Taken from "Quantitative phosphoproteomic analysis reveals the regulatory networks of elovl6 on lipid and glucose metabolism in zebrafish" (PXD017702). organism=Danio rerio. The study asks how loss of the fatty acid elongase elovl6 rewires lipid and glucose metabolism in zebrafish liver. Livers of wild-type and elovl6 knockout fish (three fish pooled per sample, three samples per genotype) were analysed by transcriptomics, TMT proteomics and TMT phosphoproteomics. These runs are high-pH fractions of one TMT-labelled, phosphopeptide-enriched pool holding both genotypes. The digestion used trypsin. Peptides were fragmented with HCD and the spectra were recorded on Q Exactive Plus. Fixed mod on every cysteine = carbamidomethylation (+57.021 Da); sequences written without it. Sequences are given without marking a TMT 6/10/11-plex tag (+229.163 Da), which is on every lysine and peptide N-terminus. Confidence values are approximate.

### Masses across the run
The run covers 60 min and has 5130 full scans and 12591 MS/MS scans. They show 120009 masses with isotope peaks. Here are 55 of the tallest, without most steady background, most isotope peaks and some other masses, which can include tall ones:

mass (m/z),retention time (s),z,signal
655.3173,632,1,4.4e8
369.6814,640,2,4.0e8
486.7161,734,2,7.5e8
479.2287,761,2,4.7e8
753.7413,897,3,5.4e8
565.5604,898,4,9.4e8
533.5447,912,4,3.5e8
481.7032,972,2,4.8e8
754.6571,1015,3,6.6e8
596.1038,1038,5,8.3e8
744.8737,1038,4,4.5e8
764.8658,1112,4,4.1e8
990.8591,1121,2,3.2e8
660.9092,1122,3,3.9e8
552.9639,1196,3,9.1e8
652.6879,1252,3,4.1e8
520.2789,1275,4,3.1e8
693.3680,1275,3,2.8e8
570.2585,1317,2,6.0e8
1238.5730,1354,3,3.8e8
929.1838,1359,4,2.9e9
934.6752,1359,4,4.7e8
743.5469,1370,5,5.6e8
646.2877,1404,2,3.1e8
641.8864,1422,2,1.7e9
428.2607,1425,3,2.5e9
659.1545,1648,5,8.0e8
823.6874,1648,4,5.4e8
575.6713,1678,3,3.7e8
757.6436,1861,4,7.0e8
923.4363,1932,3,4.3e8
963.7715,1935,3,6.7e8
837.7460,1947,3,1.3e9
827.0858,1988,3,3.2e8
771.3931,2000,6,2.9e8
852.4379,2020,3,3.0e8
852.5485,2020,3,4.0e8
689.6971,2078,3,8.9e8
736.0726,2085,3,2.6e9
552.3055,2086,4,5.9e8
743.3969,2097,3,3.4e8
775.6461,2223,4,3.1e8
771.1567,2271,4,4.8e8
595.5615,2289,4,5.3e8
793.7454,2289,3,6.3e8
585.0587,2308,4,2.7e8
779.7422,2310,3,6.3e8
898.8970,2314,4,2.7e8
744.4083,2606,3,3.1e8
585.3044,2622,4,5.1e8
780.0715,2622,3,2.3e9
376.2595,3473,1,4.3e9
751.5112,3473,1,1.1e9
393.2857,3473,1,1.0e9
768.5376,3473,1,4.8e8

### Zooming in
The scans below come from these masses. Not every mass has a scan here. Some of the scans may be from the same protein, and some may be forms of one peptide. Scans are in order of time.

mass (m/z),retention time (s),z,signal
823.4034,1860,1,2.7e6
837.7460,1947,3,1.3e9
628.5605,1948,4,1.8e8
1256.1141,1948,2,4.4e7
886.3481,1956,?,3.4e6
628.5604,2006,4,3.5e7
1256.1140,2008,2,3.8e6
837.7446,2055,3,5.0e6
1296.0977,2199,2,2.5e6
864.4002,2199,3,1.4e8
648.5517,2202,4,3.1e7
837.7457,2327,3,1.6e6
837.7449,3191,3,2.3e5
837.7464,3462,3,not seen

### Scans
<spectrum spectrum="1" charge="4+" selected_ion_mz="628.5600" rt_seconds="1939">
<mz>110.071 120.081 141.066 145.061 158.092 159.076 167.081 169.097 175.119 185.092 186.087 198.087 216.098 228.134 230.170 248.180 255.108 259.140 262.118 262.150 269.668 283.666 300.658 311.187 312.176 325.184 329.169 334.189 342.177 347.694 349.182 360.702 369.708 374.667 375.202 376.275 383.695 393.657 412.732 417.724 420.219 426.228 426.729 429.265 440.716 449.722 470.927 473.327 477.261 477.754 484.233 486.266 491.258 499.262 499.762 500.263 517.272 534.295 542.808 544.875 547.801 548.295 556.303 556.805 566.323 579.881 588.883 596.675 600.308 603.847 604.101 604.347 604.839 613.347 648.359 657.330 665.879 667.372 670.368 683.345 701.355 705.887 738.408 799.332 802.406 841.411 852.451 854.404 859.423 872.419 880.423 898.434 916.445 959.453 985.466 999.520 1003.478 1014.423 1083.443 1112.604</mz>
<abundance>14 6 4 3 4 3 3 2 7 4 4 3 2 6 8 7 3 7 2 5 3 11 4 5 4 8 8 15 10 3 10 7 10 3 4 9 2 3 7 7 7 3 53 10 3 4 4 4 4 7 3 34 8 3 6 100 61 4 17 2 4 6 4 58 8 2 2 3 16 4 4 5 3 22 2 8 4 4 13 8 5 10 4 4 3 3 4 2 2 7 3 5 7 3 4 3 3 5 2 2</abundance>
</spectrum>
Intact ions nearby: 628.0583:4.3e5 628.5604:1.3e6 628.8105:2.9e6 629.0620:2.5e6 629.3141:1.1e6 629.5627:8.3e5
Annotated peaks: 110.071 -> imm. H, 120.081 -> imm. F, 141.066 -> int AS-H2O, 145.061 -> int SG, 158.092 -> y1-NH3, 159.076 -> int AS, 169.097 -> int PA, 175.119 -> y1, 186.087 -> int AN, 198.087 -> int ASG-H2O, 216.098 -> int ASG, 228.134 -> int LN, 230.170 -> tag ion, 259.140 -> y5++, 262.118 -> int NF, 262.150 -> y2, 283.666 -> b4++, 300.658 -> y6-H3PO4++, 325.184 -> b5-H2O++, 334.189 -> b5++, 349.182 -> y3, 360.702 -> b6-H2O++, 369.708 -> b6++, 375.202 -> int NFL, 417.724 -> b7-H2O++, 420.219 -> y4, 426.729 -> b7++, 429.265 -> b3, 491.258 -> b8-H2O++, 499.262 -> y5-H2O, 500.263 -> b8++, 517.272 -> y5, 547.801 -> b9-H2O++, 548.295 -> b9-NH3++, 556.805 -> b9++, 566.323 -> b4, 600.308 -> y6-H3PO4, 604.347 -> b10-H2O++, 604.839 -> b10-NH3++, 613.347 -> b10++, 667.372 -> b5, 670.368 -> b11++, 701.355 -> y7-H3PO4, 705.887 -> b12++, 738.408 -> b6, 799.332 -> y7, 802.406 -> y8-H3PO4, 852.451 -> b7, 859.423 -> y9-H3PO4, 916.445 -> y10-H3PO4, 999.520 -> b8, 1003.478 -> y11-H3PO4, 1014.423 -> y10, 1083.443 -> y11-H2O, 1112.604 -> b9
Putative peptide: GAAHTANFLLNASGGTTT[Phospho]PASSR
Confidence in the match: 99%
Alternative assignments: none in contention

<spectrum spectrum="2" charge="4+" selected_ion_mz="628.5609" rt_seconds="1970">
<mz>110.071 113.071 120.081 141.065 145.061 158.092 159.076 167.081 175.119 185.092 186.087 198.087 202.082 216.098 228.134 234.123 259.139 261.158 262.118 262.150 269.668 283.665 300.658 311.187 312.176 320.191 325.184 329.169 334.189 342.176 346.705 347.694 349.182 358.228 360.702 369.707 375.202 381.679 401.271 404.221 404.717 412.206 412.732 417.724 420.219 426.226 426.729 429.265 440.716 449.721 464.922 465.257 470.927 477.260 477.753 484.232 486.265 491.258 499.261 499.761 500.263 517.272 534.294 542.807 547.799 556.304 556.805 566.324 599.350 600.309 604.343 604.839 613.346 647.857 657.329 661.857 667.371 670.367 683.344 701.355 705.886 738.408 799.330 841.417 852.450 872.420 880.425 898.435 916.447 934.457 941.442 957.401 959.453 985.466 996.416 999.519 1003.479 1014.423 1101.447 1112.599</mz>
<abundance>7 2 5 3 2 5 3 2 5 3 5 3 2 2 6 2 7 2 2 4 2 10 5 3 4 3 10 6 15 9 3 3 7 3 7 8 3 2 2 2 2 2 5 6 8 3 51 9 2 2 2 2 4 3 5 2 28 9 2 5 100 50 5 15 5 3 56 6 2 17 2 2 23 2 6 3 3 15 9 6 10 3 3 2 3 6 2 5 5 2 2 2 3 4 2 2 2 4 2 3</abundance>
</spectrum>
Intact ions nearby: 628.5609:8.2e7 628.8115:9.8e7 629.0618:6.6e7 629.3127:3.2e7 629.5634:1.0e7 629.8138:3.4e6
Same precursor as scan 1. Shared peaks include scan 1's y1, y2, y3, y4, y5, y5++, y7 and y10.
Annotated peaks: 110.071 -> imm. H, 120.081 -> imm. F, 141.065 -> int AS-H2O, 145.061 -> int SG, 158.092 -> y1-NH3, 159.076 -> int AS, 175.119 -> y1, 186.087 -> int AN, 198.087 -> int ASG-H2O, 202.082 -> int SGG, 216.098 -> int ASG, 228.134 -> int LN, 234.123 -> int NF-CO, 259.139 -> y5++, 261.158 -> int FL, 262.118 -> int NF, 262.150 -> y2, 283.665 -> b4++, 300.658 -> y6-H3PO4++, 325.184 -> b5-H2O++, 334.189 -> b5++, 349.182 -> y3, 358.228 -> b2, 360.702 -> b6-H2O++, 369.707 -> b6++, 375.202 -> int NFL, 401.271 -> a3, 417.724 -> b7-H2O++, 420.219 -> y4, 426.729 -> b7++, 429.265 -> b3, 491.258 -> b8-H2O++, 499.261 -> y5-H2O, 500.263 -> b8++, 517.272 -> y5, 547.799 -> b9-H2O++, 556.805 -> b9++, 566.324 -> b4, 600.309 -> y6-H3PO4, 604.343 -> b10-H2O++, 604.839 -> b10-NH3++, 613.346 -> b10++, 661.857 -> b11-NH3++, 667.371 -> b5, 670.367 -> b11++, 701.355 -> y7-H3PO4, 705.886 -> b12++, 738.408 -> b6, 799.330 -> y7, 852.450 -> b7, 916.447 -> y10-H3PO4, 957.401 -> y9, 996.416 -> y10-H2O, 999.519 -> b8, 1003.479 -> y11-H3PO4, 1014.423 -> y10, 1101.447 -> y11, 1112.599 -> b9
Putative peptide: GAAHTANFLLNASGGTTT[Phospho]PASSR
Confidence in the match: 99%
Alternative assignments: none in contention

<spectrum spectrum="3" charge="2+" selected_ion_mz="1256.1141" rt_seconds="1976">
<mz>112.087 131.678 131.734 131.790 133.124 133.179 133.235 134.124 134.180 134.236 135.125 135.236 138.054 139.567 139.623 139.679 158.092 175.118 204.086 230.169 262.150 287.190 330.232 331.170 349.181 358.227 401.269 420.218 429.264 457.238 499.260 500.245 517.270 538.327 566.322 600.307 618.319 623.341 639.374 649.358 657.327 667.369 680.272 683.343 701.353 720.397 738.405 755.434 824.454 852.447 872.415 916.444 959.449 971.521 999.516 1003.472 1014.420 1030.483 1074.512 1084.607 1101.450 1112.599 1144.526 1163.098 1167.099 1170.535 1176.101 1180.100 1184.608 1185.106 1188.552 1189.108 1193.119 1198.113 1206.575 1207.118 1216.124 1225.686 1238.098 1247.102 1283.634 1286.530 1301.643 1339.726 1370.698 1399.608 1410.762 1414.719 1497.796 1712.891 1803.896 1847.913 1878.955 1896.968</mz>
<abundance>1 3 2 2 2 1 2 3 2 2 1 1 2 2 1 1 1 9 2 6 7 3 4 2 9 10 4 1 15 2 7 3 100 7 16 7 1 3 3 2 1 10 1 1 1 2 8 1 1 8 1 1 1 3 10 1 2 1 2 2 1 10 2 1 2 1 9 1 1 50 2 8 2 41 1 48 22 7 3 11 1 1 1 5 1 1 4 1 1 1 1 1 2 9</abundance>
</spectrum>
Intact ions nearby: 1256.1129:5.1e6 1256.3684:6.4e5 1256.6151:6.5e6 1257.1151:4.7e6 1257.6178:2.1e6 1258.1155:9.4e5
The same neutral mass as scan 2, at another charge and at about the same time. The peaks in common include scan 2's b9, y1, y2, y3, y4, y5, y10 and y11.
Annotated peaks: 112.087 -> imm. R-NH3, 158.092 -> y1-NH3, 175.118 -> y1, 230.169 -> tag ion, 262.150 -> y2, 287.190 -> b1, 330.232 -> a2, 331.170 -> y3-H2O, 349.181 -> y3, 358.227 -> b2, 401.269 -> a3, 420.218 -> y4, 429.264 -> b3, 499.260 -> y5-H2O, 500.245 -> y5-NH3, 517.270 -> y5, 538.327 -> a4, 566.322 -> b4, 600.307 -> y6-H3PO4, 639.374 -> a5, 649.358 -> b5-H2O, 667.369 -> b5, 680.272 -> y6-H2O, 701.353 -> y7-H3PO4, 720.397 -> b6-H2O, 738.405 -> b6, 824.454 -> a7, 852.447 -> b7, 916.444 -> y10-H3PO4, 971.521 -> a8, 999.516 -> b8, 1003.472 -> y11-H3PO4, 1014.420 -> y10, 1074.512 -> y12-H3PO4, 1084.607 -> a9, 1101.450 -> y11, 1112.599 -> b9, 1188.552 -> y13-H3PO4, 1207.118 -> prec-H3PO4++, 1225.686 -> b10, 1247.102 -> prec-H2O++, 1286.530 -> y13, 1301.643 -> y14-H3PO4, 1339.726 -> b11, 1399.608 -> y14, 1410.762 -> b12, 1414.719 -> y15-H3PO4, 1497.796 -> b13, 1712.891 -> b16, 1847.913 -> y19-H3PO4, 1896.968 -> b18-H3PO4
Putative peptide: GAAHTANFLLNASGGTTT[Phospho]PASSR
Confidence in the match: 95%
Alternative assignments: none in contention

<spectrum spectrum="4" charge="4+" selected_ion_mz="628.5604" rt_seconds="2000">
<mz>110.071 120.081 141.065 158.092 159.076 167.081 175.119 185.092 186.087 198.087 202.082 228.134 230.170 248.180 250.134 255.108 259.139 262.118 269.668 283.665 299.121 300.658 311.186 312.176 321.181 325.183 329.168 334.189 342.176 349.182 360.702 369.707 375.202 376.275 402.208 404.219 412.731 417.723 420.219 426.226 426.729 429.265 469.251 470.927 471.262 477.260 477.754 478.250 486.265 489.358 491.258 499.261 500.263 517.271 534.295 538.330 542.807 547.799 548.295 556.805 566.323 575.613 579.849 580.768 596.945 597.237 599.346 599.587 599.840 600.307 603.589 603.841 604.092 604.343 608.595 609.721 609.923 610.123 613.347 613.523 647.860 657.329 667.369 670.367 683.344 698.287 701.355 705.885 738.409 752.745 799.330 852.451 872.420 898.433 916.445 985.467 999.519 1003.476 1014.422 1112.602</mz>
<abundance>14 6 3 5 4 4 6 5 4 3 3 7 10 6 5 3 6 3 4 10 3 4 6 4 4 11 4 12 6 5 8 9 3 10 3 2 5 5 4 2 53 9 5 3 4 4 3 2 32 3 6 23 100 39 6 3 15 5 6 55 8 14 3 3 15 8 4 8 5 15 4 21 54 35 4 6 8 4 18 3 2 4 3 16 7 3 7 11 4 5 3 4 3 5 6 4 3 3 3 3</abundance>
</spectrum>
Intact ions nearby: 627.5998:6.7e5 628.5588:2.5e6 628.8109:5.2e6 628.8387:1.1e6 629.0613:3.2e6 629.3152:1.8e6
Same neutral mass as scan 3, in a different charge state and at about the same time. The peaks in common include that scan's b7, b8, b9, y1, y3, y4, y5 and y10.
Annotated peaks: 110.071 -> imm. H, 120.081 -> imm. F, 141.065 -> int AS-H2O, 158.092 -> y1-NH3, 159.076 -> int AS, 175.119 -> y1, 186.087 -> int AN, 202.082 -> int SGG, 228.134 -> int LN, 230.170 -> tag ion, 250.134 -> y5-H2O++, 259.139 -> y5++, 262.118 -> int NF, 283.665 -> b4++, 300.658 -> y6-H3PO4++, 325.183 -> b5-H2O++, 334.189 -> b5++, 349.182 -> y3, 360.702 -> b6-H2O++, 369.707 -> b6++, 375.202 -> int NFL, 402.208 -> y4-H2O, 417.723 -> b7-H2O++, 420.219 -> y4, 426.729 -> b7++, 429.265 -> b3, 491.258 -> b8-H2O++, 499.261 -> y5-H2O, 500.263 -> b8++, 517.271 -> y5, 538.330 -> a4, 547.799 -> b9-H2O++, 548.295 -> b9-NH3++, 556.805 -> b9++, 566.323 -> b4, 600.307 -> y6-H3PO4, 604.343 -> b10-H2O++, 613.347 -> b10++, 667.369 -> b5, 670.367 -> b11++, 698.287 -> y6, 701.355 -> y7-H3PO4, 705.885 -> b12++, 738.409 -> b6, 799.330 -> y7, 852.451 -> b7, 916.445 -> y10-H3PO4, 999.519 -> b8, 1003.476 -> y11-H3PO4, 1014.422 -> y10, 1112.602 -> b9
Putative peptide: GAAHTANFLLNASGGTTT[Phospho]PASSR
Confidence in the match: 95%
Alternative assignments: none in contention

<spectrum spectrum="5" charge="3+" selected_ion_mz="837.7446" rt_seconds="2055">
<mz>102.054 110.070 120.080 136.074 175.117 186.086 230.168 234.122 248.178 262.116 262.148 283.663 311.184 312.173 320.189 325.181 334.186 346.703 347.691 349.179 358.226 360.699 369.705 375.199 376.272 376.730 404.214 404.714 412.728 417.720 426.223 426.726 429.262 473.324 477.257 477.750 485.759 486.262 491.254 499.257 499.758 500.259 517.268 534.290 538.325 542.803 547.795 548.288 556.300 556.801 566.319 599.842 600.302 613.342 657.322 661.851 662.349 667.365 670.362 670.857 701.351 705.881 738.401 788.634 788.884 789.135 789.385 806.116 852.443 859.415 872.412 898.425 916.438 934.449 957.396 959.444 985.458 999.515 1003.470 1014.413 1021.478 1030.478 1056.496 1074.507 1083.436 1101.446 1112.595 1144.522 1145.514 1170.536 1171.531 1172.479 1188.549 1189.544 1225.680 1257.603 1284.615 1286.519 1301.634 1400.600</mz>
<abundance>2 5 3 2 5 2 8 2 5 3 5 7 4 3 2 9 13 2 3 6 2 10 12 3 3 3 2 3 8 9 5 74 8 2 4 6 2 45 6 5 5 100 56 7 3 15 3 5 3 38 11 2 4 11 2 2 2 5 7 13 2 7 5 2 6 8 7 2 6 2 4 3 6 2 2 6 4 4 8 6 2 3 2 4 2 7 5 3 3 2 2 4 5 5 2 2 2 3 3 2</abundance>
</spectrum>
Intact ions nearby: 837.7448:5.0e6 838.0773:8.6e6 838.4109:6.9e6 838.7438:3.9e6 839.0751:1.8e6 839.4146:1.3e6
The same neutral mass as scan 4, in a different charge state. The peaks in common include that scan's b9++, b10++, b11++, b12++, y1, y3, y5 and y10.
Annotated peaks: 110.070 -> imm. H, 120.080 -> imm. F, 175.117 -> y1, 186.086 -> int AN, 230.168 -> tag ion, 234.122 -> int NF-CO, 262.116 -> int NF, 262.148 -> y2, 283.663 -> b4++, 325.181 -> b5-H2O++, 334.186 -> b5++, 349.179 -> y3, 358.226 -> b2, 360.699 -> b6-H2O++, 369.705 -> b6++, 375.199 -> int NFL, 417.720 -> b7-H2O++, 426.726 -> b7++, 429.262 -> b3, 491.254 -> b8-H2O++, 499.257 -> y5-H2O, 500.259 -> b8++, 517.268 -> y5, 538.325 -> a4, 547.795 -> b9-H2O++, 548.288 -> b9-NH3++, 556.801 -> b9++, 566.319 -> b4, 600.302 -> y6-H3PO4, 613.342 -> b10++, 661.851 -> b11-NH3++, 662.349 -> b11-NH3++ M+1, 667.365 -> b5, 670.362 -> b11++, 701.351 -> y7-H3PO4, 705.881 -> b12++, 738.401 -> b6, 852.443 -> b7, 859.415 -> y9-H3PO4, 916.438 -> y10-H3PO4, 957.396 -> y9, 999.515 -> b8, 1003.470 -> y11-H3PO4, 1014.413 -> y10, 1074.507 -> y12-H3PO4, 1083.436 -> y11-H2O, 1101.446 -> y11, 1112.595 -> b9, 1172.479 -> y12, 1188.549 -> y13-H3PO4, 1189.544 -> y13-H3PO4 M+1, 1225.680 -> b10, 1286.519 -> y13, 1301.634 -> y14-H3PO4
Putative peptide: GAAHTANFLLNASGGTTT[Phospho]PASSR
Confidence in the match: 95%
Alternative assignments: none in contention

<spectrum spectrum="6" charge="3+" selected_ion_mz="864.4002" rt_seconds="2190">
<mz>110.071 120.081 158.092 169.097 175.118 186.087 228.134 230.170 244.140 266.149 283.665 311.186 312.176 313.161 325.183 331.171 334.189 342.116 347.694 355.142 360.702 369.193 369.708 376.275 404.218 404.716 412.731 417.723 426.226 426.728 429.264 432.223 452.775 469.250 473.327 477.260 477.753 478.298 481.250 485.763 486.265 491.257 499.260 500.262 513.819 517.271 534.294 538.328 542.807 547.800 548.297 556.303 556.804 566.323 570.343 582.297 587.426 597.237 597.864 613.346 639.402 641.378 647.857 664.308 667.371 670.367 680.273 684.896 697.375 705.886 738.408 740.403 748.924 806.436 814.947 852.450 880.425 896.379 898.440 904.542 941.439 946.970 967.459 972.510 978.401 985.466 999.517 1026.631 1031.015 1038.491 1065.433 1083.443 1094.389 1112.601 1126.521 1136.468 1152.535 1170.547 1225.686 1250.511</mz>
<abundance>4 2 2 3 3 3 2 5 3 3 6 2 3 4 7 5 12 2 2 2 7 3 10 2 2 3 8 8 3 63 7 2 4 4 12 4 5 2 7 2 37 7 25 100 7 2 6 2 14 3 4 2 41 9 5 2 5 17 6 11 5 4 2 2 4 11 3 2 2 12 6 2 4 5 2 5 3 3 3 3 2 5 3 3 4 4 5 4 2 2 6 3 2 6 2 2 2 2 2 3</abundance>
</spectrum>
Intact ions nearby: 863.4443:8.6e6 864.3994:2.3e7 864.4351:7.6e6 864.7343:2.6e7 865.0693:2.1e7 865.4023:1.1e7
Relative to scan 2, the neutral mass is about 79.96 Da heavier. Shared peaks include that scan's b8, b8++, b9, b9++, b10++, b11++, b12++ and y1. Moved by the same mass: that scan's y2 to 342.116, y5 to 597.237, y10 to 1094.389.
Annotated peaks: 110.071 -> imm. H, 120.081 -> imm. F, 158.092 -> y1-NH3, 169.097 -> int PA, 175.118 -> y1, 186.087 -> int AN, 228.134 -> int LN, 230.170 -> tag ion, 244.140 -> y2-H3PO4, 283.665 -> b4++, 325.183 -> b5-H2O++, 331.171 -> y3-H3PO4, 334.189 -> b5++, 342.116 -> y2, 360.702 -> b6-H2O++, 369.708 -> b6++, 417.723 -> b7-H2O++, 426.728 -> b7++, 429.264 -> b3, 491.257 -> b8-H2O++, 499.260 -> y5-H3PO4, 500.262 -> b8++, 538.328 -> a4, 547.800 -> b9-H2O++, 556.804 -> b9++, 566.323 -> b4, 597.237 -> y5, 613.346 -> b10++, 667.371 -> b5, 670.367 -> b11++, 680.273 -> y6-H3PO4, 697.375 -> b12-NH3++, 705.886 -> b12++, 738.408 -> b6, 740.403 -> b13-H2O++, 852.450 -> b7, 999.517 -> b8, 1083.443 -> y11-H3PO4, 1094.389 -> y10, 1112.601 -> b9, 1225.686 -> b10
Putative peptide: GAAHTANFLLNASGGTTT[Phospho]PASS[Phospho]R
Confidence in the match: 85%
Alternative assignments: GAAHTANFLLNASGGTTT[Phospho]PAS[Phospho]SR (5%)

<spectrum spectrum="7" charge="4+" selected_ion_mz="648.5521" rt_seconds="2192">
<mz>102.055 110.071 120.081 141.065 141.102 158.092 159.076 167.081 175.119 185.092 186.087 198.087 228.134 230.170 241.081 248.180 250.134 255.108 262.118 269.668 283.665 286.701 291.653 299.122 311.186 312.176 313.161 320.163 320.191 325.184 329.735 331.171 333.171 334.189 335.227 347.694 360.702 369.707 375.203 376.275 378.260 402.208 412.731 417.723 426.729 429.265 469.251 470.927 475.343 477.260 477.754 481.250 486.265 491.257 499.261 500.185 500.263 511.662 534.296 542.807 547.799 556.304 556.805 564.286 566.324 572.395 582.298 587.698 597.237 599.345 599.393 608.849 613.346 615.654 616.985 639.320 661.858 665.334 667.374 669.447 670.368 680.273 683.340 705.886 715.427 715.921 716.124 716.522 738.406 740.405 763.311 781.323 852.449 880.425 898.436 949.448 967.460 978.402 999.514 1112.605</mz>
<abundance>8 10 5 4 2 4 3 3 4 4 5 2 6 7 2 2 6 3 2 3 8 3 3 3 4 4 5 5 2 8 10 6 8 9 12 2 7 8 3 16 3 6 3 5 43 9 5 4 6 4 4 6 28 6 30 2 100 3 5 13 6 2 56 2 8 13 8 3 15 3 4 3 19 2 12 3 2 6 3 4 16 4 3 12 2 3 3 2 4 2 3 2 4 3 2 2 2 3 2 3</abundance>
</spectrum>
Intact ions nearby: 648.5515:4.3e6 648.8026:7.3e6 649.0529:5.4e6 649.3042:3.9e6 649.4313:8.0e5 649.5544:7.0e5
The same neutral mass as scan 6, at another charge and at about the same time. Recurring here: that scan's b8++, b9, b9++, b10++, b11++, b12++, y1 and y5.
Annotated peaks: 110.071 -> imm. H, 120.081 -> imm. F, 141.065 -> int AS-H2O, 158.092 -> y1-NH3, 159.076 -> int AS, 175.119 -> y1, 186.087 -> int AN, 228.134 -> int LN, 230.170 -> tag ion, 250.134 -> y5-H3PO4++, 262.118 -> int NF, 283.665 -> b4++, 299.122 -> y5++, 325.184 -> b5-H2O++, 331.171 -> y3-H3PO4, 334.189 -> b5++, 360.702 -> b6-H2O++, 369.707 -> b6++, 375.203 -> int NFL, 402.208 -> y4-H3PO4, 417.723 -> b7-H2O++, 426.729 -> b7++, 429.265 -> b3, 491.257 -> b8-H2O++, 499.261 -> y5-H3PO4, 500.185 -> y4, 500.263 -> b8++, 547.799 -> b9-H2O++, 556.805 -> b9++, 566.324 -> b4, 597.237 -> y5, 613.346 -> b10++, 661.858 -> b11-NH3++, 667.374 -> b5, 670.368 -> b11++, 680.273 -> y6-H3PO4, 705.886 -> b12++, 738.406 -> b6, 781.323 -> y7-H3PO4, 852.449 -> b7, 999.514 -> b8, 1112.605 -> b9
Putative peptide: GAAHTANFLLNASGGTTT[Phospho]PASS[Phospho]R
Confidence in the match: 50%
Alternative assignments: GAAHTANFLLNASGGTTT[Phospho]PAS[Phospho]SR (40%)

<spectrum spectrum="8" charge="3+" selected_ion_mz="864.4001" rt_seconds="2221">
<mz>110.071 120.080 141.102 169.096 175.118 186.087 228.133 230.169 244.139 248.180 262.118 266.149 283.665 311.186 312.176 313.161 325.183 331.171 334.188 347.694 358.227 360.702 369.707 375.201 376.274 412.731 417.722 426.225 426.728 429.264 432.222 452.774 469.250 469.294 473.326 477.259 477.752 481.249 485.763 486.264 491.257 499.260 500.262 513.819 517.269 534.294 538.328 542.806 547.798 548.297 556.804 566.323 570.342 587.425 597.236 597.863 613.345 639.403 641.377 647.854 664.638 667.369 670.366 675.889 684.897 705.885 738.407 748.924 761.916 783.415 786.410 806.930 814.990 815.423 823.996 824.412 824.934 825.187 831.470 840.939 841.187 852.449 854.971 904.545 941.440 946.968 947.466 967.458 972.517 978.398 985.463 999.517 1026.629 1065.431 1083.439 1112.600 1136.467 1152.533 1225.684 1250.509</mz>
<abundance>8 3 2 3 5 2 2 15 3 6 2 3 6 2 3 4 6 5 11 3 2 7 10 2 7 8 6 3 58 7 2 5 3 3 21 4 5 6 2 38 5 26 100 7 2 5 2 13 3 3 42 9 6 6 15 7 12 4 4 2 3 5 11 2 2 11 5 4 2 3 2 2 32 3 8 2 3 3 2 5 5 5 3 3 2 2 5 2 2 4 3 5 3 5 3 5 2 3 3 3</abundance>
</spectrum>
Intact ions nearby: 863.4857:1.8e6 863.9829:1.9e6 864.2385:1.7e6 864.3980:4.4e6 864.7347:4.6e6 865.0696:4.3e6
The same precursor as scan 6. The peaks in common include that scan's b9, b9++, b10, b10++, b11++, b12++, y1 and y5.
Annotated peaks: 110.071 -> imm. H, 120.080 -> imm. F, 141.102 -> int PA-CO, 169.096 -> int PA, 175.118 -> y1, 186.087 -> int AN, 228.133 -> int LN, 230.169 -> tag ion, 244.139 -> y2-H3PO4, 262.118 -> int NF, 283.665 -> b4++, 325.183 -> b5-H2O++, 331.171 -> y3-H3PO4, 334.188 -> b5++, 358.227 -> b2, 360.702 -> b6-H2O++, 369.707 -> b6++, 375.201 -> int NFL, 417.722 -> b7-H2O++, 426.728 -> b7++, 429.264 -> b3, 491.257 -> b8-H2O++, 499.260 -> y5-H3PO4, 500.262 -> b8++, 538.328 -> a4, 547.798 -> b9-H2O++, 548.297 -> b9-H2O++ M+1, 556.804 -> b9++, 566.323 -> b4, 597.236 -> y5, 613.345 -> b10++, 667.369 -> b5, 670.366 -> b11++, 705.885 -> b12++, 738.407 -> b6, 852.449 -> b7, 999.517 -> b8, 1083.439 -> y11-H3PO4, 1112.600 -> b9, 1225.684 -> b10
Putative peptide: GAAHTANFLLNASGGTTT[Phospho]PASS[Phospho]R
Confidence in the match: 50%
Alternative assignments: GAAHTANFLLNASGGTTT[Phospho]PAS[Phospho]SR (15%); GAAHTANFLLNAS[Phospho]GGTTTPASS[Phospho]R (10%); GAAHTANFLLNASGGT[Phospho]TTPASS[Phospho]R (10%)

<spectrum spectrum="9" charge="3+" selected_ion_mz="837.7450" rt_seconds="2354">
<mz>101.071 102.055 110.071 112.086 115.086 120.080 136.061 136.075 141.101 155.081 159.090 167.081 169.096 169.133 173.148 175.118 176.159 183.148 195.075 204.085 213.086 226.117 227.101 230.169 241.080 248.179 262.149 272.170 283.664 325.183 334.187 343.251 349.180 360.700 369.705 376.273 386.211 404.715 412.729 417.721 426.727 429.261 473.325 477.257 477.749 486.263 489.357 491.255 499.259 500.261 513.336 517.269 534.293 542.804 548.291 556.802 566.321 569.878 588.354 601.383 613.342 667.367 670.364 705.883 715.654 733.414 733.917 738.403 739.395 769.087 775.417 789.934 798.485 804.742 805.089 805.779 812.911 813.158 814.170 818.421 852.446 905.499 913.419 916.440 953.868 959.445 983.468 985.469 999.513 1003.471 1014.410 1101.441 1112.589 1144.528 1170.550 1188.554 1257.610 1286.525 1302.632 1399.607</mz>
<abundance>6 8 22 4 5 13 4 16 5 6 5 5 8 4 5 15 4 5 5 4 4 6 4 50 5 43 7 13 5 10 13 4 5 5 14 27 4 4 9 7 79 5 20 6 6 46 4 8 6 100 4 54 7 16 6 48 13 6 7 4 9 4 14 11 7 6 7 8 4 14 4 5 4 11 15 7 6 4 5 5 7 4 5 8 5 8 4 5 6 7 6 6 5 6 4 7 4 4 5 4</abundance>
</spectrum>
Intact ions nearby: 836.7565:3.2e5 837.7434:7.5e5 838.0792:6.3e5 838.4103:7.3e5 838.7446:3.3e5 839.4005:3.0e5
Same neutral mass as scan 3, at another charge, but 6 min later. Shared peaks include that scan's y1, y2, y3, y5, y10, y11, y13 and y14.
Annotated peaks: 110.071 -> imm. H, 112.086 -> imm. R-NH3, 120.080 -> imm. F, 141.101 -> int PA-CO, 169.096 -> int PA, 175.118 -> y1, 230.169 -> tag ion, 262.149 -> y2, 283.664 -> b4++, 325.183 -> b5-H2O++, 334.187 -> b5++, 349.180 -> y3, 360.700 -> b6-H2O++, 369.705 -> b6++, 417.721 -> b7-H2O++, 426.727 -> b7++, 429.261 -> b3, 491.255 -> b8-H2O++, 499.259 -> y5-H2O, 500.261 -> b8++, 517.269 -> y5, 548.291 -> b9-NH3++, 556.802 -> b9++, 566.321 -> b4, 613.342 -> b10++, 667.367 -> b5, 670.364 -> b11++, 705.883 -> b12++, 738.403 -> b6, 852.446 -> b7, 916.440 -> y10-H3PO4, 999.513 -> b8, 1003.471 -> y11-H3PO4, 1014.410 -> y10, 1101.441 -> y11, 1112.589 -> b9, 1188.554 -> y13-H3PO4, 1286.525 -> y13, 1399.607 -> y14
Putative peptide: GAAHTANFLLNASGGTTT[Phospho]PASSR
Confidence in the match: 80%
Alternative assignments: GAAHTANFLLNASGGTT[Phospho]TPASSR (10%); GAAHTANFLLNASGGT[Phospho]TTPASSR (10%)

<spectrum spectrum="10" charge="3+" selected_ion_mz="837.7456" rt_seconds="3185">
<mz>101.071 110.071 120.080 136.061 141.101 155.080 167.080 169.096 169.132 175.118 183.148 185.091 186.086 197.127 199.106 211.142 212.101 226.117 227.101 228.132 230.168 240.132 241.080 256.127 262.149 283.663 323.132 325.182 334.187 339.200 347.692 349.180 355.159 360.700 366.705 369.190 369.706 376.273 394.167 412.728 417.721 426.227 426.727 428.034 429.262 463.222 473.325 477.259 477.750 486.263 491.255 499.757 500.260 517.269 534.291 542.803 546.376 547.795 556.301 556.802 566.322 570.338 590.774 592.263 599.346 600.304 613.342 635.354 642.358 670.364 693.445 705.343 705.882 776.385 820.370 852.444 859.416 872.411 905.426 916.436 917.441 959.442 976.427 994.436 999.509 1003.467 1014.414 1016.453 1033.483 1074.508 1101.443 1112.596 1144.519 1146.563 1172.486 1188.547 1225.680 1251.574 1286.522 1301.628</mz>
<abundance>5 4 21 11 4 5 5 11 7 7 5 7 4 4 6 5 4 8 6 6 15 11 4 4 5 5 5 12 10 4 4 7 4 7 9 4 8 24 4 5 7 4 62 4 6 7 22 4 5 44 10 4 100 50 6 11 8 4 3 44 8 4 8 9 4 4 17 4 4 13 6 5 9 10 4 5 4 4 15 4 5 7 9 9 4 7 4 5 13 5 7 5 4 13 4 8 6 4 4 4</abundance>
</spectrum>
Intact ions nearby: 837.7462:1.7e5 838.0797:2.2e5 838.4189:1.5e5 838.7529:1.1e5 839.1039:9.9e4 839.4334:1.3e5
Same neutral mass as scan 2, at another charge, but 20 min later. The peaks in common include scan 2's b11++, b12++, y1, y2, y3, y5, y10 and y11.
Annotated peaks: 110.071 -> imm. H, 120.080 -> imm. F, 141.101 -> int PA-CO, 169.096 -> int PA, 175.118 -> y1, 186.086 -> int AN, 228.132 -> int LN, 230.168 -> tag ion, 256.127 -> int PAS, 262.149 -> y2, 283.663 -> b4++, 325.182 -> b5-H2O++, 334.187 -> b5++, 349.180 -> y3, 360.700 -> b6-H2O++, 369.706 -> b6++, 417.721 -> b7-H2O++, 426.727 -> b7++, 429.262 -> b3, 491.255 -> b8-H2O++, 500.260 -> b8++, 517.269 -> y5, 547.795 -> b9-H2O++, 556.802 -> b9++, 566.322 -> b4, 600.304 -> y6-H3PO4, 613.342 -> b10++, 670.364 -> b11++, 705.882 -> b12++, 852.444 -> b7, 859.416 -> y9-H3PO4, 916.436 -> y10-H3PO4, 999.509 -> b8, 1003.467 -> y11-H3PO4, 1014.414 -> y10, 1074.508 -> y12-H3PO4, 1101.443 -> y11, 1112.596 -> b9, 1172.486 -> y12, 1188.547 -> y13-H3PO4, 1225.680 -> b10, 1286.522 -> y13, 1301.628 -> y14-H3PO4
Putative peptide: GAAHTANFLLNASGGTTT[Phospho]PASSR
Confidence in the match: 90%
Alternative assignments: GAAHTANFLLNASGGTT[Phospho]TPASSR (5%)

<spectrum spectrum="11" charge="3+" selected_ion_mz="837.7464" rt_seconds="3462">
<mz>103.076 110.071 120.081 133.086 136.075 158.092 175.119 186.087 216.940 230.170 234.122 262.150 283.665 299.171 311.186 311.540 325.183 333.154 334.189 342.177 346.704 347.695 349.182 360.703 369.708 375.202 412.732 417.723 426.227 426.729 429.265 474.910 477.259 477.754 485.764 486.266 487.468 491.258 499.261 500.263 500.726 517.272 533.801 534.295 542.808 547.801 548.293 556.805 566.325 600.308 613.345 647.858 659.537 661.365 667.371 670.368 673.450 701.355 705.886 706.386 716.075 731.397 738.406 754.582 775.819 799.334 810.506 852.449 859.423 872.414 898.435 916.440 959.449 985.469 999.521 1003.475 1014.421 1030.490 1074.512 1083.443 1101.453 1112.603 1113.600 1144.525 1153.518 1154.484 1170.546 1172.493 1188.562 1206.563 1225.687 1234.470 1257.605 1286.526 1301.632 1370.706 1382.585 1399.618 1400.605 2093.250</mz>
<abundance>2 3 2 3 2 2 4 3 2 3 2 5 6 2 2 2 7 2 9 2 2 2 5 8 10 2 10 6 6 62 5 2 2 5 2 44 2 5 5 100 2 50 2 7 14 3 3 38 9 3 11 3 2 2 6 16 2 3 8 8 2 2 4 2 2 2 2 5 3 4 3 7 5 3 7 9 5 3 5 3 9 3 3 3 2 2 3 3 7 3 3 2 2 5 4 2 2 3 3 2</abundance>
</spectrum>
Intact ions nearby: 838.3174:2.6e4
Same precursor as scan 10, but 5 min later. Recurring here: that scan's y1, y2, y3, y5, y10, y11, y12 and y13.
Annotated peaks: 110.071 -> imm. H, 120.081 -> imm. F, 158.092 -> y1-NH3, 175.119 -> y1, 186.087 -> int AN, 230.170 -> tag ion, 262.150 -> y2, 283.665 -> b4++, 299.171 -> int LNA, 325.183 -> b5-H2O++, 333.154 -> int ANF, 334.189 -> b5++, 349.182 -> y3, 360.703 -> b6-H2O++, 369.708 -> b6++, 375.202 -> int NFL, 417.723 -> b7-H2O++, 426.729 -> b7++, 429.265 -> b3, 491.258 -> b8-H2O++, 499.261 -> y5-H2O, 500.263 -> b8++, 517.272 -> y5, 547.801 -> b9-H2O++, 548.293 -> b9-NH3++, 556.805 -> b9++, 566.325 -> b4, 600.308 -> y6-H3PO4, 613.345 -> b10++, 661.365 -> b11-H2O++, 667.371 -> b5, 670.368 -> b11++, 701.355 -> y7-H3PO4, 705.886 -> b12++, 706.386 -> b12++ M+1, 738.406 -> b6, 799.334 -> y7, 852.449 -> b7, 859.423 -> y9-H3PO4, 916.440 -> y10-H3PO4, 999.521 -> b8, 1003.475 -> y11-H3PO4, 1014.421 -> y10, 1074.512 -> y12-H3PO4, 1083.443 -> y11-H2O, 1101.453 -> y11, 1112.603 -> b9, 1113.600 -> b9 M+1, 1154.484 -> y12-H2O, 1172.493 -> y12, 1188.562 -> y13-H3PO4, 1225.687 -> b10, 1286.526 -> y13, 1301.632 -> y14-H3PO4, 1382.585 -> y14-NH3, 1399.618 -> y14
Putative peptide: GAAHTANFLLNASGGTTT[Phospho]PASSR
Confidence in the match: 95%
Alternative assignments: none in contention

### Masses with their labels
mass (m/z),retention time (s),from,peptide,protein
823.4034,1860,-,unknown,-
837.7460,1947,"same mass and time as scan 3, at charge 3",GAAHTANFLLNASGGTTT[Phospho]PASSR,aclya
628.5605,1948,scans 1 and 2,GAAHTANFLLNASGGTTT[Phospho]PASSR,aclya
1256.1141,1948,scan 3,GAAHTANFLLNASGGTTT[Phospho]PASSR,aclya
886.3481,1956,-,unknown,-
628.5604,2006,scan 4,GAAHTANFLLNASGGTTT[Phospho]PASSR,aclya
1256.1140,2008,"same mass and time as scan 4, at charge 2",GAAHTANFLLNASGGTTT[Phospho]PASSR,aclya
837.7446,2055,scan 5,GAAHTANFLLNASGGTTT[Phospho]PASSR,aclya
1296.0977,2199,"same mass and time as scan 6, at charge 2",GAAHTANFLLNASGGTTT[Phospho]PASS[Phospho]R (site uncertain),aclya
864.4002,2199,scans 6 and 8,GAAHTANFLLNASGGTTT[Phospho]PASS[Phospho]R (site uncertain),aclya
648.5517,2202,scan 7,GAAHTANFLLNASGGTTT[Phospho]PASS[Phospho]R (site uncertain),aclya
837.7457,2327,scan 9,GAAHTANFLLNASGGTTT[Phospho]PASSR (site uncertain),aclya
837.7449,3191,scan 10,GAAHTANFLLNASGGTTT[Phospho]PASSR (site uncertain),aclya
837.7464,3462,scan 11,GAAHTANFLLNASGGTTT[Phospho]PASSR,aclya